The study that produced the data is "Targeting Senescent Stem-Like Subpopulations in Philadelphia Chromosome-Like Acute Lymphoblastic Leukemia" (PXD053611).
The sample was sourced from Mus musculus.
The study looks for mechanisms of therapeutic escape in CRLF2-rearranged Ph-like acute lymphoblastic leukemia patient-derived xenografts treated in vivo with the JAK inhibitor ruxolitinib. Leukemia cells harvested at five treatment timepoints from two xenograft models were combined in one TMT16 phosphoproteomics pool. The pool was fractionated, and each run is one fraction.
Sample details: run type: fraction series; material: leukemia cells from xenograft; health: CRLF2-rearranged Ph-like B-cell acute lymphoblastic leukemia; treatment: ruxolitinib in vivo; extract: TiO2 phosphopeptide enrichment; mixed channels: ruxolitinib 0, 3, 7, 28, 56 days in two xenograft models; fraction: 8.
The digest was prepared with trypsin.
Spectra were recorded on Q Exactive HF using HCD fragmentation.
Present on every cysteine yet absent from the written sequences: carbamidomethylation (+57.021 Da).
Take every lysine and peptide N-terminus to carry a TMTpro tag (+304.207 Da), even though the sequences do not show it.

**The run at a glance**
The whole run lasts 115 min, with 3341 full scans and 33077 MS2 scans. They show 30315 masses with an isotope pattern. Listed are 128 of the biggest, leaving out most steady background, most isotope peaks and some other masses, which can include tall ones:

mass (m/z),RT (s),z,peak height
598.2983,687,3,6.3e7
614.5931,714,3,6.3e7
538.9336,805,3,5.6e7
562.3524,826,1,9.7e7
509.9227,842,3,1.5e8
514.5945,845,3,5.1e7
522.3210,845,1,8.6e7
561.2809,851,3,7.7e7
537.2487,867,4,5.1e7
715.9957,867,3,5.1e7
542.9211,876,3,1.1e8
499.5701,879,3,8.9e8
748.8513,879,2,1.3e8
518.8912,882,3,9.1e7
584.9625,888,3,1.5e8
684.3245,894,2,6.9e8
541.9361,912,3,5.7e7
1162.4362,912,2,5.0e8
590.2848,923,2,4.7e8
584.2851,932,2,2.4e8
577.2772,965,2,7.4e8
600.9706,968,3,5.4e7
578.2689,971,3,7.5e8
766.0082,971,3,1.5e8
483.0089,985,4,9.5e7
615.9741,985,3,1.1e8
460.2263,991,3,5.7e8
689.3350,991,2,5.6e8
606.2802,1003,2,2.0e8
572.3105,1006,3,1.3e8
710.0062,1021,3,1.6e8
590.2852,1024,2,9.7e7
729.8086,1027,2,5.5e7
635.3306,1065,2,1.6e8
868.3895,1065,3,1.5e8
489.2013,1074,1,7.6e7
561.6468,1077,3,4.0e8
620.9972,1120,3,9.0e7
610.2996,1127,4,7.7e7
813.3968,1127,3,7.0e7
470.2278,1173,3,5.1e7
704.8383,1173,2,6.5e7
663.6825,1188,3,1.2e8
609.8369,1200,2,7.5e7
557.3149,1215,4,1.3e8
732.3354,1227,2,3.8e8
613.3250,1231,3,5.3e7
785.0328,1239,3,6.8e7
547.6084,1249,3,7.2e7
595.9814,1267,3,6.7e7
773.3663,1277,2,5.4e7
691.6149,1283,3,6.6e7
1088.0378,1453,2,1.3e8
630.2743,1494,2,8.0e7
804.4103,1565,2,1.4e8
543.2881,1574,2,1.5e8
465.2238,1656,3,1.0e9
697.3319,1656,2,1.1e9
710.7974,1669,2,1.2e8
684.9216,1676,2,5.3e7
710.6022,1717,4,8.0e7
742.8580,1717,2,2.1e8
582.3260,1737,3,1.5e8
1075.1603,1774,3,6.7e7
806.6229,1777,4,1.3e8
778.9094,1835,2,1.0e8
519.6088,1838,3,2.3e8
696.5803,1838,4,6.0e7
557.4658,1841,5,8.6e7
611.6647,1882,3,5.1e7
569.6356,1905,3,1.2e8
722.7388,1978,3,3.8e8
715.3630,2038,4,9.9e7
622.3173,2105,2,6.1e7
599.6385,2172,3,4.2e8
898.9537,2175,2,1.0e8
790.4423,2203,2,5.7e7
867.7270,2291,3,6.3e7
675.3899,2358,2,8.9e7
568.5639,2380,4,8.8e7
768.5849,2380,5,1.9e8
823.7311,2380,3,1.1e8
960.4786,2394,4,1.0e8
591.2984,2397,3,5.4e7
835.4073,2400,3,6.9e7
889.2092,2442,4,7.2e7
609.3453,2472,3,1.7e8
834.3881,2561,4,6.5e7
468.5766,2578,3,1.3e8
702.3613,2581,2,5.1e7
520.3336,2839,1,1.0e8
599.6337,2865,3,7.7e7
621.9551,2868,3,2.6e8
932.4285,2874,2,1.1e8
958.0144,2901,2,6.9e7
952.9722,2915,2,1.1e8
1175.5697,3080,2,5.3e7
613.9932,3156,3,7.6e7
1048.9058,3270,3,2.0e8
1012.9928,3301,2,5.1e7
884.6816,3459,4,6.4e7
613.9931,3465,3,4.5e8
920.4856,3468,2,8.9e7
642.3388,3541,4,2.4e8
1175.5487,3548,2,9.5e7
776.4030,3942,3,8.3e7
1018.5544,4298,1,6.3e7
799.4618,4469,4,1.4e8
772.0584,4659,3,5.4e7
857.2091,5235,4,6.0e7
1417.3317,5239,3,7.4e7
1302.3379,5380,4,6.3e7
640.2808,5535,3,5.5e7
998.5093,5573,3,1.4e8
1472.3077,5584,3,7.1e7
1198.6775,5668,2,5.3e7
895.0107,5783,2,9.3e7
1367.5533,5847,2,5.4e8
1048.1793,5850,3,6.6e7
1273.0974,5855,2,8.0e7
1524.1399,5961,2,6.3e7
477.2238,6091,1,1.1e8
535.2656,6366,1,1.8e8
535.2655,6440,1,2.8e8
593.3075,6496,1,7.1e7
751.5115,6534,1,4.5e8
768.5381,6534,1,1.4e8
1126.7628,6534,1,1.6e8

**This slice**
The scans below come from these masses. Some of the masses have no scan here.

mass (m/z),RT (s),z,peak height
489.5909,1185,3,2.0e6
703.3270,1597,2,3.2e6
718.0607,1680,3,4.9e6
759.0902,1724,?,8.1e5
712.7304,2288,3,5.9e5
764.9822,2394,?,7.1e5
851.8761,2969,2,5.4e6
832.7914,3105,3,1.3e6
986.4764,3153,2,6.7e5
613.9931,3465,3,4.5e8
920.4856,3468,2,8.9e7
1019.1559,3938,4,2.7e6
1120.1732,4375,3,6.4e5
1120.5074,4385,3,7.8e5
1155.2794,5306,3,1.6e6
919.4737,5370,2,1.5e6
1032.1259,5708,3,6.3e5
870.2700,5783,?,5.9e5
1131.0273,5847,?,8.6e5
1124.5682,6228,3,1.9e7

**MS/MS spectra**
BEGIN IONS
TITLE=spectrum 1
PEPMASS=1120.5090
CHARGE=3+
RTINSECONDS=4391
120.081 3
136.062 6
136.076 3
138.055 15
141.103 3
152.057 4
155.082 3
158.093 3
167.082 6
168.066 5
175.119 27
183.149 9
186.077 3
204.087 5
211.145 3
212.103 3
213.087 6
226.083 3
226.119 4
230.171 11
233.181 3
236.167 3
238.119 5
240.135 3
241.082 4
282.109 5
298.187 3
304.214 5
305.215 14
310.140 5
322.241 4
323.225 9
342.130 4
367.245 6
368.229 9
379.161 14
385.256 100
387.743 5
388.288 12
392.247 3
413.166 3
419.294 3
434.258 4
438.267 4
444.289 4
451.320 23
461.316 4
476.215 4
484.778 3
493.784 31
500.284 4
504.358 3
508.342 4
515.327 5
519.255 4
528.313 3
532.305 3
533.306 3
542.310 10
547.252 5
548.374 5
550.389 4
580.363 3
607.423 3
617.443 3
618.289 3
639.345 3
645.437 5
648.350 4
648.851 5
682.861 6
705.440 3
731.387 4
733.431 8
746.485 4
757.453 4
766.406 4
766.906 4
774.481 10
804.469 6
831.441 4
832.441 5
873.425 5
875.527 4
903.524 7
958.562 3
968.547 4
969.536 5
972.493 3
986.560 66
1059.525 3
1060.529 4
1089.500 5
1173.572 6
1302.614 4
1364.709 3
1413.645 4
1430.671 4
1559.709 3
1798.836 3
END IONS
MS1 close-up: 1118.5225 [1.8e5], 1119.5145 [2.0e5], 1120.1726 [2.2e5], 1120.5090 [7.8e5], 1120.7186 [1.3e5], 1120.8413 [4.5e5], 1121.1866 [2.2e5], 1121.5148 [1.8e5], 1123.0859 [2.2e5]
Fragment ions: y1 = 175.119 | y3 = 385.256 | y4 = 500.284 | y7 = 873.425 | y8 = 972.493 | y9 = 1059.525 | y10 = 1173.572 | y11 = 1302.614 | y12 = 1430.671 | y13 = 1559.709 | y16 = 1798.836 | b1 = 461.316 | b3 = 645.437 | b3++ = 323.225 | b4 = 774.481 | b4++ = 387.743 | b5 = 903.524 | y1-NH3 = 158.093 | y3-H2O = 367.245 | y3-NH3 = 368.229 | y12-NH3 = 1413.645 | b2-NH3 = 515.327 | b4-NH3 = 757.453 | b6-H3PO4 = 986.560 | b6-H3PO4++ = 493.784 | b7-H3PO4++ = 542.310 | b9-H3PO4++ = 648.350 | a2 = 504.358 | a3 = 617.443 | a4 = 746.485 | a5 = 875.527 | PL-CO internal = 183.149 | PL internal = 211.145 | PD internal = 213.087 | PAA internal = 240.135 | PPD internal = 310.140 | whole tag = 305.215 | b9-H3PO4++ M+1 = 648.851 | y9 M+1 = 1060.529
Peptide matches:
1. RALEET[Phospho]PPDS[Phospho]PAAEQENSVNCVDPLR at M+1, 99%

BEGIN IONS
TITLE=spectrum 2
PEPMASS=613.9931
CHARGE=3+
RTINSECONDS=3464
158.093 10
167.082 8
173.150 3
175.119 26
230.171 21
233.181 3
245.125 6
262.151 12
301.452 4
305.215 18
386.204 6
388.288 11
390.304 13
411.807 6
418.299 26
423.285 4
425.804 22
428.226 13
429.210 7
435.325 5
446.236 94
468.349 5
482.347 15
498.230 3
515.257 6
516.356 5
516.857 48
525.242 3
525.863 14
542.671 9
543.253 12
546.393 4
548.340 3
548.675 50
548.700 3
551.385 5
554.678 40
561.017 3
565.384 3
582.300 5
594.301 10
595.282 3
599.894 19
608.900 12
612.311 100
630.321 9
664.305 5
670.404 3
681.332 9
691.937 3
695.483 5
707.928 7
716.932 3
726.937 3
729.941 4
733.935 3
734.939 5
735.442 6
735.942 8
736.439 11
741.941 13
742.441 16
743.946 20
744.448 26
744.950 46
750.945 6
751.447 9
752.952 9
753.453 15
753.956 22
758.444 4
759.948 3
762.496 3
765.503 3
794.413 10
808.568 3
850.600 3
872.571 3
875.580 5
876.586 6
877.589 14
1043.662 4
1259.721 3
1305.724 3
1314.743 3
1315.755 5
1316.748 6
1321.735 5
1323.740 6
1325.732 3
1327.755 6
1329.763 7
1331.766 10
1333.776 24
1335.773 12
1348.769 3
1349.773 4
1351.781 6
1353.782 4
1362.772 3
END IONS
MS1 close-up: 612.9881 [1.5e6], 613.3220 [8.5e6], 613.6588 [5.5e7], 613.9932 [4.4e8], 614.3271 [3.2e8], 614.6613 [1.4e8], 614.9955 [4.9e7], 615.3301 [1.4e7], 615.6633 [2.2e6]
Fragment ions: y1 = 175.119 | y2 = 262.151 | y4 = 446.236 | b1 = 418.299 | b2 = 850.600 | b2++ = 425.804 | b3++ = 482.347 | y1-NH3 = 158.093 | y2-NH3 = 245.125 | y4-H2O = 428.226 | y4-NH3 = 429.210 | y5-H3PO4 = 515.257 | y6-H3PO4 = 612.311 | b4-H3PO4++ = 516.857 | b5-H3PO4++ = 565.384 | a1 = 390.304 | whole tag = 305.215
Peptide matches:
1. LKLS[Phospho]PS[Phospho]PSSR, 99%

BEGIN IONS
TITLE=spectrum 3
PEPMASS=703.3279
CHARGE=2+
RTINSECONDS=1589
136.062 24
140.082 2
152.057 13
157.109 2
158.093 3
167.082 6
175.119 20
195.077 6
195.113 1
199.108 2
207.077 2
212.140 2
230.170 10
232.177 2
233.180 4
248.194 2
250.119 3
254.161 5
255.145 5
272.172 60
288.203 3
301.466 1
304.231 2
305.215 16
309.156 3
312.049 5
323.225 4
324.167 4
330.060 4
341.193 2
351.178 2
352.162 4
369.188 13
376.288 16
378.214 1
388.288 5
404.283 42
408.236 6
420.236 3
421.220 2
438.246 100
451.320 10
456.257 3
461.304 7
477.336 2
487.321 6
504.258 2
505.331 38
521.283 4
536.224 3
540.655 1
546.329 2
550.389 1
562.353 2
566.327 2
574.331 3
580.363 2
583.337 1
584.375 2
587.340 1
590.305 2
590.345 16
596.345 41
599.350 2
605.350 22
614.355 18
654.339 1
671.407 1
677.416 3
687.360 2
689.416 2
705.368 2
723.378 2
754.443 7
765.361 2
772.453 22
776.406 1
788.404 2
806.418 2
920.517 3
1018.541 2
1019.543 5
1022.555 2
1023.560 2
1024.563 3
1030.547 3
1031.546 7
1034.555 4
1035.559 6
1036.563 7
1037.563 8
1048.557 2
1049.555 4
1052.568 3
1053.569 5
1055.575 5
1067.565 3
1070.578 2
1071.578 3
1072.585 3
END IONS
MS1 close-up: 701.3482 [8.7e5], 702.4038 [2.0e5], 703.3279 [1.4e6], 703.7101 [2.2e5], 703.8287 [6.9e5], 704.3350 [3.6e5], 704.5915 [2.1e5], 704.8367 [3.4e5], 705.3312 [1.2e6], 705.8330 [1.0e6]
Fragment ions: y1 = 175.119 | y2 = 272.172 | y4 = 536.224 | b1 = 404.283 | b2 = 505.331 | b4 = 689.416 | y1-H2O = 157.109 | y1-NH3 = 158.093 | y2-H2O = 254.161 | y2-NH3 = 255.145 | y3-H3PO4 = 341.193 | y4-H3PO4 = 438.246 | b2-H2O = 487.321 | b3-H2O = 584.375 | b4-H2O = 671.407 | b5-H3PO4 = 772.453 | a1 = 376.288 | a2 = 477.336 | prec-H3PO4++ = 654.339 | TP internal = 199.108 | whole tag = 305.215
Peptide matches:
1. VTPST[Phospho]PS[Phospho]PR, 95%

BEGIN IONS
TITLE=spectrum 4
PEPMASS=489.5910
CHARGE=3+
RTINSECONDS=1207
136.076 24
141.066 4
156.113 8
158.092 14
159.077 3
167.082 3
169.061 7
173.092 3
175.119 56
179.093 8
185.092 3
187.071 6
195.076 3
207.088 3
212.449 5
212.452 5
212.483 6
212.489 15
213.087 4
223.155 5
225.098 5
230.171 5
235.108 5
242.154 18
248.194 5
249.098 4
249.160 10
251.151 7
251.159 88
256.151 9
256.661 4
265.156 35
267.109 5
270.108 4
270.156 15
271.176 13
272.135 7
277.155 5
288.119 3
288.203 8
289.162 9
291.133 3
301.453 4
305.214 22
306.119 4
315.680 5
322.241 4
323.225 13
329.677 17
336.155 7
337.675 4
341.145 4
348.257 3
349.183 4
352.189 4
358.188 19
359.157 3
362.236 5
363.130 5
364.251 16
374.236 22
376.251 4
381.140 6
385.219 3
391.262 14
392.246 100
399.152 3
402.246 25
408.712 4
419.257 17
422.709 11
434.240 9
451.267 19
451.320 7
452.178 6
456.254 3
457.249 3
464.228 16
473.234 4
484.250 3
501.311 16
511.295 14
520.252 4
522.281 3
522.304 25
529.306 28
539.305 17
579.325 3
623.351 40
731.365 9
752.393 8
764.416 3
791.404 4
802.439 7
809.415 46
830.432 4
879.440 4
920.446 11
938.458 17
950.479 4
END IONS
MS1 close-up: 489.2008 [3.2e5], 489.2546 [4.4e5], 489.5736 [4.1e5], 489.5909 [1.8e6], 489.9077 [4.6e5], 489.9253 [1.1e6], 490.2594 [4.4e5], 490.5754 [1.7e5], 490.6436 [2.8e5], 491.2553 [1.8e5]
Fragment ions: y1 = 175.119 | y2 = 288.203 | y3 = 451.267 | y4 = 522.304 | y5 = 623.351 | y6 = 752.393 | y7 = 809.415 | y8 = 938.458 | b1 = 392.246 | b2 = 529.306 | b2++ = 265.156 | b3++ = 329.677 | b4++ = 358.188 | b5++ = 422.709 | b6++ = 473.234 | y1-NH3 = 158.092 | y2-NH3 = 271.176 | y3-NH3 = 434.240 | y7-H2O = 791.404 | y8-H2O = 920.446 | b2-H2O = 511.295 | b2-H2O++ = 256.151 | b4-H2O++ = 349.183 | b6-H2O++ = 464.228 | a1 = 364.251 | a2 = 501.311 | EG-CO internal = 159.077 | EG-H2O internal = 169.061 | TA internal = 173.092 | EG internal = 187.071 | AY internal = 235.108 | HE-H2O internal = 249.098 | YI-CO internal = 249.160 | HE internal = 267.109 | GET-H2O internal = 270.108 | YI internal = 277.155 | GET internal = 288.119 | TAY internal = 336.155 | GETA internal = 359.157 | Y immonium = 136.076 | whole tag = 305.214
Peptide matches:
1. SHEGETAYIR, 99%

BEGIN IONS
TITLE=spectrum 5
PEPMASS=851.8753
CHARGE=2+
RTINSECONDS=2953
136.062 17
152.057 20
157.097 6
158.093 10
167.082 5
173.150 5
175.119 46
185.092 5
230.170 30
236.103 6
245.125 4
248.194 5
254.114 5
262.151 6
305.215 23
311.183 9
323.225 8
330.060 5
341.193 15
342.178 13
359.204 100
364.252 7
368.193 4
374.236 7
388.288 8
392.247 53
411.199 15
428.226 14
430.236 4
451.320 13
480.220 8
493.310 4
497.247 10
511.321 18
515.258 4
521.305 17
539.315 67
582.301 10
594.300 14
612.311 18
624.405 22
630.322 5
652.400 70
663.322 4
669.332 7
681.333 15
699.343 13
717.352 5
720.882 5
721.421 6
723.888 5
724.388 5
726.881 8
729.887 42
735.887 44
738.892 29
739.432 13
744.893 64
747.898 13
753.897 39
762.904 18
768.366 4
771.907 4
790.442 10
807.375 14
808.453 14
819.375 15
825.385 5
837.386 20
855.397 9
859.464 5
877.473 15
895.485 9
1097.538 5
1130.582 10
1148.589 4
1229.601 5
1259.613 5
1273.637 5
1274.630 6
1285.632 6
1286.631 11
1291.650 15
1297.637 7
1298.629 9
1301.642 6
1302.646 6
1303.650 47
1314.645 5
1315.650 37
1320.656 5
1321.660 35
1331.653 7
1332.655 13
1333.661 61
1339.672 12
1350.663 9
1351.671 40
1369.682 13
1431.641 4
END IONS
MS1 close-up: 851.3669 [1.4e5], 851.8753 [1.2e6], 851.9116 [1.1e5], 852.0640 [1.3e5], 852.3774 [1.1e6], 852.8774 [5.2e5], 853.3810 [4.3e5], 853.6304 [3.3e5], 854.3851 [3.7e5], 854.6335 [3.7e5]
Fragment ions: y1 = 175.119 | y2 = 262.151 | y3 = 359.204 | b1 = 392.247 | b2 = 539.315 | b3 = 652.400 | b4 = 739.432 | y1-NH3 = 158.093 | y2-NH3 = 245.125 | y3-H2O = 341.193 | y3-NH3 = 342.178 | y4-H3PO4 = 428.226 | y5-H3PO4 = 515.258 | y6-H3PO4 = 612.311 | y7-H3PO4 = 699.343 | b2-H2O = 521.305 | b4-H2O = 721.421 | b5-H3PO4 = 808.453 | b6-H3PO4 = 895.485 | a1 = 364.252 | a2 = 511.321 | a3 = 624.405 | whole tag = 305.215
Peptide matches:
1. SFISS[Phospho]SPSS[Phospho]PSR, 80%
2. SFISSS[Phospho]PSS[Phospho]PSR, 10%

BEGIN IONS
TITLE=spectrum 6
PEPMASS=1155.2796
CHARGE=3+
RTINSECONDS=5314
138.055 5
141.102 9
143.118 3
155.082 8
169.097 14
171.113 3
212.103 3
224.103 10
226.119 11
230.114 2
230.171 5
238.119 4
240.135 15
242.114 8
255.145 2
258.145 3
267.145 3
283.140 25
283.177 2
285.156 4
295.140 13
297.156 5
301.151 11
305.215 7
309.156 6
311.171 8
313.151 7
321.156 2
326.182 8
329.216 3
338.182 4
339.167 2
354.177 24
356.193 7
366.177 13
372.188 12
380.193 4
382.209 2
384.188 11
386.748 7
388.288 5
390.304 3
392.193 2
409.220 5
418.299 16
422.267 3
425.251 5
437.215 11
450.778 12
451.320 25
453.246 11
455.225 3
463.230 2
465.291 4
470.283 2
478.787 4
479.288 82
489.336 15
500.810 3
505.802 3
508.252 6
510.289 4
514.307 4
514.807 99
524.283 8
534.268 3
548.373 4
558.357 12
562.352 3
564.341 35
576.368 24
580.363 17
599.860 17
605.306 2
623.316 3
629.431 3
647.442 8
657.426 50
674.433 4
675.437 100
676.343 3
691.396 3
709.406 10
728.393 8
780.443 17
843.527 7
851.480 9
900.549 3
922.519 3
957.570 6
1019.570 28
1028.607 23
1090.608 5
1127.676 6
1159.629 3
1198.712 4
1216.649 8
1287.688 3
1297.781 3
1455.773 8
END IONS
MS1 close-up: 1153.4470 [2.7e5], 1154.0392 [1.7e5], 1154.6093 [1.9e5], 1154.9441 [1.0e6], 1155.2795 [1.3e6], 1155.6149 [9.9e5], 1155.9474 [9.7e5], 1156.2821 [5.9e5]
Fragment ions: y1 = 451.320 | y2 = 580.363 | y3 = 709.406 | y4 = 780.443 | y5 = 851.480 | y6 = 922.519 | y7 = 1019.570 | y7++ = 510.289 | y8 = 1090.608 | b1 = 418.299 | b2 = 489.336 | b3 = 576.368 | b4 = 675.437 | b6 = 843.527 | b7 = 900.549 | b8 = 957.570 | b9 = 1028.607 | b10 = 1127.676 | b11 = 1198.712 | b12 = 1297.781 | y2-H2O = 562.352 | y3-H2O = 691.396 | y4-NH3++ = 382.209 | y6-NH3++ = 453.246 | y9-H3PO4 = 1159.629 | y10-H3PO4 = 1216.649 | y11-H3PO4 = 1287.688 | y13-H3PO4 = 1455.773 | y13-H3PO4++ = 728.393 | b3-H2O = 558.357 | b4-H2O = 657.426 | a1 = 390.304 | a3 = 548.373 | a4 = 647.442 | PA-CO internal = 141.102 | AV-CO internal = 143.118 | PG internal = 155.082 | PA internal = 169.097 | AV internal = 171.113 | SAA-H2O internal = 212.103 | PGS-H2O internal = 224.103 | PAG internal = 226.119 | SAA internal = 230.114 | AAP internal = 240.135 | PGS internal = 242.114 | ASV internal = 258.145 | PAGG internal = 283.140 | GGAV internal = 285.156 | AAPG internal = 297.156 | AAPA internal = 311.171 | APGS internal = 313.151 | PAGGA internal = 354.177 | PGSAA internal = 384.188 | whole tag = 305.215
Peptide matches:
1. LASVPAGGAVAVSAAPGSAAPAAGS[Phospho]APAAAEEK at M+1, 99%

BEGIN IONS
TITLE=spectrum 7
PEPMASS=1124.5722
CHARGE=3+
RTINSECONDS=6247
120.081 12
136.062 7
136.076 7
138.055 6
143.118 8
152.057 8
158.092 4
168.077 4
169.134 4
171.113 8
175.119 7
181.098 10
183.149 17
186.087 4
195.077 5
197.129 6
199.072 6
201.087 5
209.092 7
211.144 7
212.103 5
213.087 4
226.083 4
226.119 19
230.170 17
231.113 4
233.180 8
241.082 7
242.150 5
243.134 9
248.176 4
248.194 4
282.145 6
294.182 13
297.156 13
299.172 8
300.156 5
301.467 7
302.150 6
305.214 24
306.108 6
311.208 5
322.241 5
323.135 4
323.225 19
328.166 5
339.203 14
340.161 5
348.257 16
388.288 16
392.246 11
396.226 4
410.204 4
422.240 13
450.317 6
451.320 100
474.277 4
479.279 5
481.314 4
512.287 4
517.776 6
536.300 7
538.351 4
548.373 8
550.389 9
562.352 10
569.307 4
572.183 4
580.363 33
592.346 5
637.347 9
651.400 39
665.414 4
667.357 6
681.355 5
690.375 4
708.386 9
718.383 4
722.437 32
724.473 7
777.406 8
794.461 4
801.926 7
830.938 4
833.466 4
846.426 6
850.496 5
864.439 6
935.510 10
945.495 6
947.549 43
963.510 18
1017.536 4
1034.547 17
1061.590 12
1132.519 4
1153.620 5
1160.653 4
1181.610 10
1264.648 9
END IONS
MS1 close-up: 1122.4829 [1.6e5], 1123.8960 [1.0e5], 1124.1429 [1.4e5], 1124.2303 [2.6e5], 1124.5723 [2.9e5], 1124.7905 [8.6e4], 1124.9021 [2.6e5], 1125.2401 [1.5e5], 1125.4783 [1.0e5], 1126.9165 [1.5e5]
Fragment ions: y1 = 451.320 | y2 = 580.363 | y3 = 651.400 | y4 = 722.437 | y5 = 850.496 | y6 = 947.549 | y6++ = 474.277 | y7 = 1061.590 | y8 = 1160.653 | b1 = 392.246 | b2 = 479.279 | b3 = 536.300 | b4 = 637.347 | b5 = 708.386 | b9 = 1132.519 | y2-H2O = 562.352 | y5-NH3 = 833.466 | b5-H2O = 690.375 | b6-H3PO4 = 777.406 | b7-H3PO4 = 864.439 | b8-H3PO4 = 963.510 | b9-H3PO4 = 1034.547 | b10-H3PO4 = 1181.610 | VA-CO internal = 143.118 | QG-CO internal = 158.092 | VA internal = 171.113 | PL-CO internal = 183.149 | QG internal = 186.087 | AE internal = 201.087 | PL internal = 211.144 | NP internal = 212.103 | PQ internal = 226.119 | LQ internal = 242.150 | LE internal = 243.134 | GLE-H2O internal = 282.145 | PQA internal = 297.156 | LQG internal = 299.172 | GLE internal = 300.156 | PLQ internal = 339.203 | NPQ internal = 340.161 | PLQG internal = 396.226 | F immonium = 120.081 | whole tag = 305.214
Peptide matches:
1. SSGTAS[Phospho]SVAFT[Phospho]PLQGLEIVNPQAAEK at M+1, 55%
2. SSGTASS[Phospho]VAFT[Phospho]PLQGLEIVNPQAAEK at M+1, 45%

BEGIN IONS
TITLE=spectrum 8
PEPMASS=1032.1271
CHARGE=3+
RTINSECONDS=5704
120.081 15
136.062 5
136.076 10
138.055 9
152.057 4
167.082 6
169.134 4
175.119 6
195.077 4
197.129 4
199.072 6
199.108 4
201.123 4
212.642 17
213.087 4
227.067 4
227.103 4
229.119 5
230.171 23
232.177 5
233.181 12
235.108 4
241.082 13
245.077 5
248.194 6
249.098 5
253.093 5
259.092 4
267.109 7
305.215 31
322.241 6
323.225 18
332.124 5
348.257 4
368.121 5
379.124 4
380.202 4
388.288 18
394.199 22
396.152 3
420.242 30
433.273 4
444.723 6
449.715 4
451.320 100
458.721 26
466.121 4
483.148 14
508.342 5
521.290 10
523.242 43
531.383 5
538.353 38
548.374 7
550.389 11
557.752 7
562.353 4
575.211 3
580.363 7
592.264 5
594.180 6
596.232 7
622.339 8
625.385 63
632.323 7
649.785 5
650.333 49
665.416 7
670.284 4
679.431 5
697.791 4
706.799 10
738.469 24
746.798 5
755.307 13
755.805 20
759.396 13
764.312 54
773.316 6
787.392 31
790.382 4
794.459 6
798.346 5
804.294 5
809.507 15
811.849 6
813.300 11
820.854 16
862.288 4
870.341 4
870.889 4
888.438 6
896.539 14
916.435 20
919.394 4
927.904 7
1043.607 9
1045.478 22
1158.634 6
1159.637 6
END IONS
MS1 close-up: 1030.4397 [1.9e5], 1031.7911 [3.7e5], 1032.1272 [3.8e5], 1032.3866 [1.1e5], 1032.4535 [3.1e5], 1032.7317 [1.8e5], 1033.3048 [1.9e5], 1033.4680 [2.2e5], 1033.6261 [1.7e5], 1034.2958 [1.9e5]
Fragment ions: y1 = 451.320 | y2 = 538.353 | y3 = 625.385 | y4 = 738.469 | y5 = 809.507 | y6 = 896.539 | y7 = 1043.607 | y8 = 1158.634 | b1 = 420.242 | b2 = 521.290 | b3 = 650.333 | b4 = 787.392 | b4++ = 394.199 | b5 = 916.435 | b5++ = 458.721 | b6 = 1045.478 | b6++ = 523.242 | b11++ = 862.288 | b3-H2O = 632.323 | b5-H2O++ = 449.715 | b7-H3PO4++ = 557.752 | b11-H3PO4++ = 813.300 | a3 = 622.339 | a4 = 759.396 | a5 = 888.438 | LS internal = 201.123 | DL internal = 229.119 | FS internal = 235.108 | EE-H2O internal = 241.082 | EH-H2O internal = 249.098 | EE internal = 259.092 | EH internal = 267.109 | EHE internal = 396.152 | F immonium = 120.081 | whole tag = 305.215 | y8 M+1 = 1159.637
Peptide matches:
1. DTEHEES[Phospho]S[Phospho]NDDLVDFSALSSK at M+1, 99%

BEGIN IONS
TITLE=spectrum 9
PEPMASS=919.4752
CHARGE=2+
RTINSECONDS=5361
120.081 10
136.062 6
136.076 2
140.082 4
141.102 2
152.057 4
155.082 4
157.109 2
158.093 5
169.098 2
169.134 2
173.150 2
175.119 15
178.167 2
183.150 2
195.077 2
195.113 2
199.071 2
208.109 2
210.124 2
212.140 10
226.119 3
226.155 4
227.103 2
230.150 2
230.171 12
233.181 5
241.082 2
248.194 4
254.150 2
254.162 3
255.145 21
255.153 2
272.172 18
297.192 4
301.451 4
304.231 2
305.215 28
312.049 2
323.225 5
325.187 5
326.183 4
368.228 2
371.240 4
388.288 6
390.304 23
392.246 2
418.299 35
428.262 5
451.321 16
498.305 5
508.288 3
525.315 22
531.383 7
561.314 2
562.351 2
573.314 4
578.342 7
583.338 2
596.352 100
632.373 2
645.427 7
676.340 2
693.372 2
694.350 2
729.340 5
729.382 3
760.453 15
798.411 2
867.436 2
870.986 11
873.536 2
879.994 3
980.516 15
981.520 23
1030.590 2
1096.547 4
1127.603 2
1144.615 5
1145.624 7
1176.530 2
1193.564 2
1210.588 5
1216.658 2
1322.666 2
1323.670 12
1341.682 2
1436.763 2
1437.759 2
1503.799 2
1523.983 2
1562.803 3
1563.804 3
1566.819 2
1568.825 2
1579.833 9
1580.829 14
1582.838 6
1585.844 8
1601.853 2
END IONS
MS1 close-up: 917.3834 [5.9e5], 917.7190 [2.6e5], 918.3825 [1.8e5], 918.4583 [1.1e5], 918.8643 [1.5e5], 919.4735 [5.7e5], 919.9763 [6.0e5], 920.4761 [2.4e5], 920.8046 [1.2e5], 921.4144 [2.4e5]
Fragment ions: y1 = 175.119 | y2 = 272.172 | y3 = 371.240 | y4 = 428.262 | y5 = 525.315 | y6 = 596.352 | y8 = 798.411 | b1 = 418.299 | b2 = 531.383 | b3 = 645.427 | b4 = 760.453 | b5 = 873.536 | y1-H2O = 157.109 | y1-NH3 = 158.093 | y2-H2O = 254.162 | y2-NH3 = 255.145 | y5-NH3 = 508.288 | y7-H2O = 693.372 | y7-NH3 = 694.350 | y9-H3PO4 = 867.436 | y10-H3PO4 = 980.516 | y13-H3PO4 = 1322.666 | b8-H3PO4 = 1144.615 | a1 = 390.304 | AP-CO internal = 141.102 | PG internal = 155.082 | AP internal = 169.098 | APG internal = 226.119 | PGV internal = 254.150 | APGV internal = 325.187 | whole tag = 305.215
Peptide matches:
1. ILNDLS[Phospho]SDAPGVPR, 95%

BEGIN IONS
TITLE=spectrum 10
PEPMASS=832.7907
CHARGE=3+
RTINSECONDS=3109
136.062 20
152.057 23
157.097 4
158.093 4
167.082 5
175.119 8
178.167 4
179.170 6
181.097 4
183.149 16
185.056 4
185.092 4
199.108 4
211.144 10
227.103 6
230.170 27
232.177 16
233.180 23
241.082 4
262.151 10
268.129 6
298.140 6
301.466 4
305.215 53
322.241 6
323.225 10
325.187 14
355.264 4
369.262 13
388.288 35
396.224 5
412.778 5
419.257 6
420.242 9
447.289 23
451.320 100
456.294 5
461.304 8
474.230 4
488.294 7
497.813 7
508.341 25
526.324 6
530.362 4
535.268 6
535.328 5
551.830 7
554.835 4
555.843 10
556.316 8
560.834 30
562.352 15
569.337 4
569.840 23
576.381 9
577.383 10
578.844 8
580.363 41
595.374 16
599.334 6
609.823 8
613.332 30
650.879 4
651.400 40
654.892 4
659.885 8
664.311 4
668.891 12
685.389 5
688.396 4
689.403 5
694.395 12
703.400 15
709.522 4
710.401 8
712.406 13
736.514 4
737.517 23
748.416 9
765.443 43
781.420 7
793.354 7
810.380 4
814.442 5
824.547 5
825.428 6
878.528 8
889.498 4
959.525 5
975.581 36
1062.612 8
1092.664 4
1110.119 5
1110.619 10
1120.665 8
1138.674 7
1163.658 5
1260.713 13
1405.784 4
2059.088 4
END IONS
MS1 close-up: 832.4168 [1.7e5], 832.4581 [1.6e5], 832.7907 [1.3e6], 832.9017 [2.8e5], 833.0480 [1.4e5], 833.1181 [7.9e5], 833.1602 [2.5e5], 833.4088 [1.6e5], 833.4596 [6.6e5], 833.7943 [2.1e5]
Fragment ions: y1 = 451.320 | y2 = 580.363 | y3 = 651.400 | y4 = 765.443 | y5 = 878.528 | y6 = 975.581 | y6++ = 488.294 | y7 = 1062.612 | y8 = 1163.658 | y9 = 1260.713 | b1 = 737.517 | b1++ = 369.262 | b2 = 824.547 | b2++ = 412.778 | y2-H2O = 562.352 | y4-NH3 = 748.416 | b3-H3PO4++ = 447.289 | b4-H3PO4++ = 497.813 | b5-H3PO4++ = 526.324 | b6-H3PO4 = 1138.674 | b6-H3PO4++ = 569.840 | b6-H2O++ = 609.823 | b8-H3PO4++ = 668.891 | b9-H3PO4++ = 712.406 | a1 = 709.522 | SP-CO internal = 157.097 | SP-H2O internal = 167.082 | PT-H2O internal = 181.097 | PI-CO internal = 183.149 | SP internal = 185.092 | PT internal = 199.108 | PI internal = 211.144 | PIN internal = 325.187 | PINA internal = 396.224 | whole tag = 305.215
Peptide matches:
1. KSS[Phospho]TGSPTSPINAEK, 70%
2. KSST[Phospho]GSPTSPINAEK, 20%
3. KSSTGS[Phospho]PTSPINAEK, 5%

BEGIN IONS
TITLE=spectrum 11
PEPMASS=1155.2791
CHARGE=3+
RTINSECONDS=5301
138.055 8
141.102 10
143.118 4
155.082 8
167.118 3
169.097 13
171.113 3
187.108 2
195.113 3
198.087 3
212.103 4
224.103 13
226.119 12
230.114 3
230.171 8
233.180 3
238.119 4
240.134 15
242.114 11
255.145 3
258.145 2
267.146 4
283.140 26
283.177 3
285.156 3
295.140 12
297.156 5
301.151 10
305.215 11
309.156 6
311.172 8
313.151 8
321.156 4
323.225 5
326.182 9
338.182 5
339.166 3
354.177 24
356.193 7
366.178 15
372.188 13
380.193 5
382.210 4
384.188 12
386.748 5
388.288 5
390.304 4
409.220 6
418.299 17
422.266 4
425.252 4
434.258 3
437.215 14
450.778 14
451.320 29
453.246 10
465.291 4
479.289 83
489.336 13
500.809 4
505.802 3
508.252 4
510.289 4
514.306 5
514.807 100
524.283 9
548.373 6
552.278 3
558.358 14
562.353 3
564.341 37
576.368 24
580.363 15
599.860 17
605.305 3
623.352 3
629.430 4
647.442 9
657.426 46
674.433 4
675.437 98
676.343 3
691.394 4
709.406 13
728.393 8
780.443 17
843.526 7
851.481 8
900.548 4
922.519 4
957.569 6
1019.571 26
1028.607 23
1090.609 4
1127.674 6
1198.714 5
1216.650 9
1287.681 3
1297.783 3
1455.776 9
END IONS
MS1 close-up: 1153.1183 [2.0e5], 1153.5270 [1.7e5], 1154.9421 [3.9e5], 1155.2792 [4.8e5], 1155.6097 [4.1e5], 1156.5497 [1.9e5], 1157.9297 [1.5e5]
Fragment ions: y1 = 451.320 | y2 = 580.363 | y3 = 709.406 | y4 = 780.443 | y5 = 851.481 | y6 = 922.519 | y7 = 1019.571 | y7++ = 510.289 | y8 = 1090.609 | b1 = 418.299 | b2 = 489.336 | b3 = 576.368 | b4 = 675.437 | b6 = 843.526 | b7 = 900.548 | b8 = 957.569 | b9 = 1028.607 | b10 = 1127.674 | b11 = 1198.714 | b12 = 1297.783 | y2-H2O = 562.353 | y3-H2O = 691.394 | y4-NH3++ = 382.210 | y6-NH3++ = 453.246 | y10-H3PO4 = 1216.650 | y11-H3PO4 = 1287.681 | y13-H3PO4 = 1455.776 | y13-H3PO4++ = 728.393 | b3-H2O = 558.358 | b4-H2O = 657.426 | a1 = 390.304 | a3 = 548.373 | a4 = 647.442 | SAA-H2O internal = 212.103 | PGS-H2O internal = 224.103 | PAG internal = 226.119 | SAA internal = 230.114 | AAP internal = 240.134 | PGS internal = 242.114 | ASV internal = 258.145 | PAGG internal = 283.140 | GGAV internal = 285.156 | AAPG internal = 297.156 | AAPA internal = 311.172 | APGS internal = 313.151 | PAGGA internal = 354.177 | PGSAA internal = 384.188 | whole tag = 305.215
Peptide matches:
1. LASVPAGGAVAVSAAPGSAAPAAGS[Phospho]APAAAEEK at M+1, 99%

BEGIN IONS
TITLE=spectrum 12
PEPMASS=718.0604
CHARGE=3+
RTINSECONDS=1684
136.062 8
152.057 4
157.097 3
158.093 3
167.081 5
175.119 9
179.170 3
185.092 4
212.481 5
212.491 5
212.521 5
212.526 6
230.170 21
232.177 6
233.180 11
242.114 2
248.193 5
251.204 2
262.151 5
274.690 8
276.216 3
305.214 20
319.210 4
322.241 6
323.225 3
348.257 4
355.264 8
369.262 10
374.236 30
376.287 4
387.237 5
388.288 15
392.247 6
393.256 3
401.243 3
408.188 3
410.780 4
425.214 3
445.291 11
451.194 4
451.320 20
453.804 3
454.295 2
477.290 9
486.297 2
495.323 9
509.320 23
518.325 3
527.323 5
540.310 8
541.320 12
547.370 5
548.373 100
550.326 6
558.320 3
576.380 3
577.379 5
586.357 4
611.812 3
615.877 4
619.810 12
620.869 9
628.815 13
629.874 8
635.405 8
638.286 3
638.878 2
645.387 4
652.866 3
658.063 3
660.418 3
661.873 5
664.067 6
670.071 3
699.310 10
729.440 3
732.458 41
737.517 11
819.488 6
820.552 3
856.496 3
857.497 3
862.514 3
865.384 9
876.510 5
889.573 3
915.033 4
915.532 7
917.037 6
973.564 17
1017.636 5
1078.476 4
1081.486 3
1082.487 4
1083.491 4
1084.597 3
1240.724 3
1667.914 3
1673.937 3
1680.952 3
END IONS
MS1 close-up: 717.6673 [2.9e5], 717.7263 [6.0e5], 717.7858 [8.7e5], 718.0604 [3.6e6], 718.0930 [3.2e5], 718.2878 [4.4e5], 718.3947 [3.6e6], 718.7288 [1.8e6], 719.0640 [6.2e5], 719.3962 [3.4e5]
Fragment ions: y1 = 451.320 | y2 = 548.373 | y2++ = 274.690 | y3 = 635.405 | y4 = 732.458 | y5 = 819.488 | y6 = 876.510 | y7 = 973.564 | b1 = 737.517 | b1++ = 369.262 | y5-H2O++ = 401.243 | y8-NH3 = 1084.597 | b2-CH4SO = 820.552 | b3-H3PO4++ = 477.290 | b4-H3PO4++ = 541.320 | b7-H3PO4++ = 661.873 | PGS internal = 242.114 | whole tag = 305.214
Peptide matches:
1. KM[Oxidation]S[Phospho]QPGSPSPK, 99%

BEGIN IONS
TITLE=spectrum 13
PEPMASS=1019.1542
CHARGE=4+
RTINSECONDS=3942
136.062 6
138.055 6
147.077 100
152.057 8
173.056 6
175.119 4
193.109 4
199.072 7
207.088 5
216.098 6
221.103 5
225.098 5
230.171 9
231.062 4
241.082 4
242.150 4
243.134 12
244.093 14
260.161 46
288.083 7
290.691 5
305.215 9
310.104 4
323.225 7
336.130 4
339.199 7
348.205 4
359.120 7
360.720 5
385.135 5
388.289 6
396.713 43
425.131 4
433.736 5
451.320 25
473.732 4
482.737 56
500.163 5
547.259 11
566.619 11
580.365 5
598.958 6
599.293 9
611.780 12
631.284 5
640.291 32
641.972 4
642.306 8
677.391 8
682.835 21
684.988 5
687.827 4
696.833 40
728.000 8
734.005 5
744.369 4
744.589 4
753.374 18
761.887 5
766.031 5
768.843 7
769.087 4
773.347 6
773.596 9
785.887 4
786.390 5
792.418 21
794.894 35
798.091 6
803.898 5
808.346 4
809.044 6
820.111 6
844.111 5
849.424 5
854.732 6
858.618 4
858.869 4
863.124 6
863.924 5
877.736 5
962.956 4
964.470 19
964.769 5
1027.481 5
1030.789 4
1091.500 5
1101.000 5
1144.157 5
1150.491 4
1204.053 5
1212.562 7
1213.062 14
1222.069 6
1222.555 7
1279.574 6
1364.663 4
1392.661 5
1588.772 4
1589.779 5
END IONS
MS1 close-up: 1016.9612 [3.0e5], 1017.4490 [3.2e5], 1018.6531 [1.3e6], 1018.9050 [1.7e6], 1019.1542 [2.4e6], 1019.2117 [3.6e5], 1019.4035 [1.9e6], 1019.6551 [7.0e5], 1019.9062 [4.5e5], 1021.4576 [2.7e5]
Fragment ions: no ion series assigned
Peptide matches: no reliable match

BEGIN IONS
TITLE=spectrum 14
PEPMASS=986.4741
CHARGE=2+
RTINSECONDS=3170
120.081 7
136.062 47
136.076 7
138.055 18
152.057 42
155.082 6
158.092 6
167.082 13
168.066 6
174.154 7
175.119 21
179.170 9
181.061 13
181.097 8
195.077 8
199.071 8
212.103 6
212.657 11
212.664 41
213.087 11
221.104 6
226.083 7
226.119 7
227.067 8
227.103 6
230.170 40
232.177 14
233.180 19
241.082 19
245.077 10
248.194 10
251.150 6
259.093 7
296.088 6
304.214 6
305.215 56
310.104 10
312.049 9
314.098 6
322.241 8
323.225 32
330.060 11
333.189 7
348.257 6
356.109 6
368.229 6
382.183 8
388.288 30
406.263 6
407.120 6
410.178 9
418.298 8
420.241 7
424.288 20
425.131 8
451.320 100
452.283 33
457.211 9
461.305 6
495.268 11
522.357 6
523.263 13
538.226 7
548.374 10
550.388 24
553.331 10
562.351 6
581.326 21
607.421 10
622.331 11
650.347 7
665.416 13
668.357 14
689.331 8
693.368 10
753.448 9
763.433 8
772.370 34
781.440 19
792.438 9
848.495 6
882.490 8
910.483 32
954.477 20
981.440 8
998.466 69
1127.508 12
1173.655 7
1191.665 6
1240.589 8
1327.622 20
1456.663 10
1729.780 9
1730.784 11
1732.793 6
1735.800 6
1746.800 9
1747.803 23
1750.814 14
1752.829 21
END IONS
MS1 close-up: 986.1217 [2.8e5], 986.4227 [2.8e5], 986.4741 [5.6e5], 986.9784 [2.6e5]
Fragment ions: y1 = 175.119 | y3 = 333.189 | y6 = 689.331 | b1 = 452.283 | b2 = 581.326 | b3 = 668.357 | b4 = 781.440 | b5 = 910.483 | y1-NH3 = 158.092 | y7-CH4SO = 772.370 | y7-NH3++ = 410.178 | y9-CH4SO = 998.466 | y10-CH4SO = 1127.508 | y11-CH4SO = 1240.589 | y12-CH4SO = 1327.622 | y13-CH4SO = 1456.663 | b3-H2O = 650.347 | b4-H2O = 763.433 | a1 = 424.288 | a2 = 553.331 | a4 = 753.448 | a5 = 882.490 | prec-CH4SO++ = 954.477 | F immonium = 120.081 | whole tag = 305.215
Peptide matches:
1. FESLEPEM[Oxidation]NNQASR, 99%

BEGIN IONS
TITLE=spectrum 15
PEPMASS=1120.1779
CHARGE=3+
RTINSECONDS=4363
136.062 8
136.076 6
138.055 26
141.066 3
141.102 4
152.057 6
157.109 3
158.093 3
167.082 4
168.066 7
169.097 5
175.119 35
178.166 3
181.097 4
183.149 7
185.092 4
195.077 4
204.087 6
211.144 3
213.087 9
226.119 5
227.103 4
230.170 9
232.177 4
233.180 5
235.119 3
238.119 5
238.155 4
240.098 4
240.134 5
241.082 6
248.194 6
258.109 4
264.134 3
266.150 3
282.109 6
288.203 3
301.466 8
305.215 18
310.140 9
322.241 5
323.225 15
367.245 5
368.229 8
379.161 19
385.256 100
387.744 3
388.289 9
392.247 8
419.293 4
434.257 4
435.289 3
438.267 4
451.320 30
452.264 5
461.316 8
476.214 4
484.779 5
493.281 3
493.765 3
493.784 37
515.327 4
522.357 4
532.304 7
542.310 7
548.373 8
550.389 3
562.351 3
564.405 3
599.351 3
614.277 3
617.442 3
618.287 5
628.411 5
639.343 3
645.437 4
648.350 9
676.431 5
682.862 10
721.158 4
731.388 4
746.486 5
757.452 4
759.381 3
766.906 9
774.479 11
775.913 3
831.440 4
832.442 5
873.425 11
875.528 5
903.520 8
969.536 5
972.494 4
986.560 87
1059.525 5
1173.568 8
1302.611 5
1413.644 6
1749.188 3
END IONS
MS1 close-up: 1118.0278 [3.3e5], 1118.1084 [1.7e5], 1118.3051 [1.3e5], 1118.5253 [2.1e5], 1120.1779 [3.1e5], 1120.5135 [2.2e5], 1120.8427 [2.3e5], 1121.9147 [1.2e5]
Fragment ions: y1 = 175.119 | y2 = 288.203 | y3 = 385.256 | y5 = 599.351 | y6 = 759.381 | y7 = 873.425 | y8 = 972.494 | y9 = 1059.525 | y10 = 1173.568 | y11 = 1302.611 | b1 = 461.316 | b3 = 645.437 | b3++ = 323.225 | b4 = 774.479 | b4++ = 387.744 | b5 = 903.520 | b5++ = 452.264 | y1-H2O = 157.109 | y1-NH3 = 158.093 | y3-H2O = 367.245 | y3-NH3 = 368.229 | y12-NH3 = 1413.644 | b2-NH3 = 515.327 | b3-NH3 = 628.411 | b4-NH3 = 757.452 | b6-H3PO4 = 986.560 | b6-H3PO4++ = 493.784 | b7-H3PO4++ = 542.310 | b9-H3PO4++ = 648.350 | a3 = 617.442 | a4 = 746.486 | a5 = 875.528 | PA-CO internal = 141.102 | PA internal = 169.097 | PL-CO internal = 183.149 | PD-CO internal = 185.092 | PL internal = 211.144 | PD internal = 213.087 | EQ-H2O internal = 240.098 | PAA internal = 240.134 | EQ internal = 258.109 | PPD internal = 310.140 | whole tag = 305.215
Peptide matches:
1. RALEET[Phospho]PPDS[Phospho]PAAEQENSVNCVDPLR, 99%

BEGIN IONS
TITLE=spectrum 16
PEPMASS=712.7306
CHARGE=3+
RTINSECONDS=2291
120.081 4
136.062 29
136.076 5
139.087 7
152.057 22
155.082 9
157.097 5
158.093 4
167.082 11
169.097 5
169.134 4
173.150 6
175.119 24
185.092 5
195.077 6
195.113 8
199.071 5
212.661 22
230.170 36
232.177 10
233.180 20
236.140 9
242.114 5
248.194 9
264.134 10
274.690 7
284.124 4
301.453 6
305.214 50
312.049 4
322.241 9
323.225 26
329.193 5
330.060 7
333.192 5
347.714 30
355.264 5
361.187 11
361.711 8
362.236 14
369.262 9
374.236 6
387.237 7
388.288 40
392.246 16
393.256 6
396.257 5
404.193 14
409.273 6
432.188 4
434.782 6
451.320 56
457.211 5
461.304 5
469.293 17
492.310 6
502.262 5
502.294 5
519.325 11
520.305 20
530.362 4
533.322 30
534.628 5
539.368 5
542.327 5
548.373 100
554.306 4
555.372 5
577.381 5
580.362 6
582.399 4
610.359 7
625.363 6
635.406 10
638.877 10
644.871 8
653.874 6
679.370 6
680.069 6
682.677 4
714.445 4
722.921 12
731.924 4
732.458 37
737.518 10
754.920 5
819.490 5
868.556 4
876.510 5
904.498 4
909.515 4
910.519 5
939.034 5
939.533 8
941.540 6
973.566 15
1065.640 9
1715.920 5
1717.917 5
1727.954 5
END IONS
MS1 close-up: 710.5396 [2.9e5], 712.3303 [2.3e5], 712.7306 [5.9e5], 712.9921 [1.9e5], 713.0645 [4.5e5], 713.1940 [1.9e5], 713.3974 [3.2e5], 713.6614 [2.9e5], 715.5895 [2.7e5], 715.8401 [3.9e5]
Against scan 12, this peptide measures about 15.99 Da lighter. The peaks in common include that scan's y1, y2, y2++, y3, y4, y5, y6 and y7.
Fragment ions: y1 = 451.320 | y2 = 548.373 | y2++ = 274.690 | y3 = 635.406 | y4 = 732.458 | y5 = 819.490 | y6 = 876.510 | y7 = 973.566 | b1 = 737.518 | b1++ = 369.262 | b2 = 868.556 | b2++ = 434.782 | y2-H2O = 530.362 | y4-H2O = 714.445 | b3-H3PO4++ = 469.293 | b4-H3PO4 = 1065.640 | b4-H3PO4++ = 533.322 | b6-H3PO4++ = 610.359 | b7-H3PO4++ = 653.874 | prec-H3PO4+++ = 680.069 | PGS internal = 242.114 | whole tag = 305.214
Peptide matches:
1. KMS[Phospho]QPGSPSPK, 99%

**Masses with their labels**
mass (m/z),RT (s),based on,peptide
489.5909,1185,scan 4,SHEGETAYIR
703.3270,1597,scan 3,VTPST[Phospho]PS[Phospho]PR
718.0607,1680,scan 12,KM[Oxidation]S[Phospho]QPGSPSPK
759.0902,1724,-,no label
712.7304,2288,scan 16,KMS[Phospho]QPGSPSPK
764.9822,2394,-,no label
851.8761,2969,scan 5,SFISS[Phospho]SPSS[Phospho]PSR (site uncertain)
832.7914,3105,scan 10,KSS[Phospho]TGSPTSPINAEK (site uncertain)
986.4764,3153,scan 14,FESLEPEM[Oxidation]NNQASR
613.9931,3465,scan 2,LKLS[Phospho]PS[Phospho]PSSR
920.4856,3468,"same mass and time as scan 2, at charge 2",LKLS[Phospho]PS[Phospho]PSSR
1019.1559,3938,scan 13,no label
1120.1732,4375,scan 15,RALEET[Phospho]PPDS[Phospho]PAAEQENSVNCVDPLR
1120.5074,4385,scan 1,RALEET[Phospho]PPDS[Phospho]PAAEQENSVNCVDPLR at M+1
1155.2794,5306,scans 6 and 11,LASVPAGGAVAVSAAPGSAAPAAGS[Phospho]APAAAEEK at M+1
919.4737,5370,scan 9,ILNDLS[Phospho]SDAPGVPR
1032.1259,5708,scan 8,DTEHEES[Phospho]S[Phospho]NDDLVDFSALSSK at M+1
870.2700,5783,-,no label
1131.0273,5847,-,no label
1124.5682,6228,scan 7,SSGTAS[Phospho]SVAFT[Phospho]PLQGLEIVNPQAAEK at M+1 (site uncertain)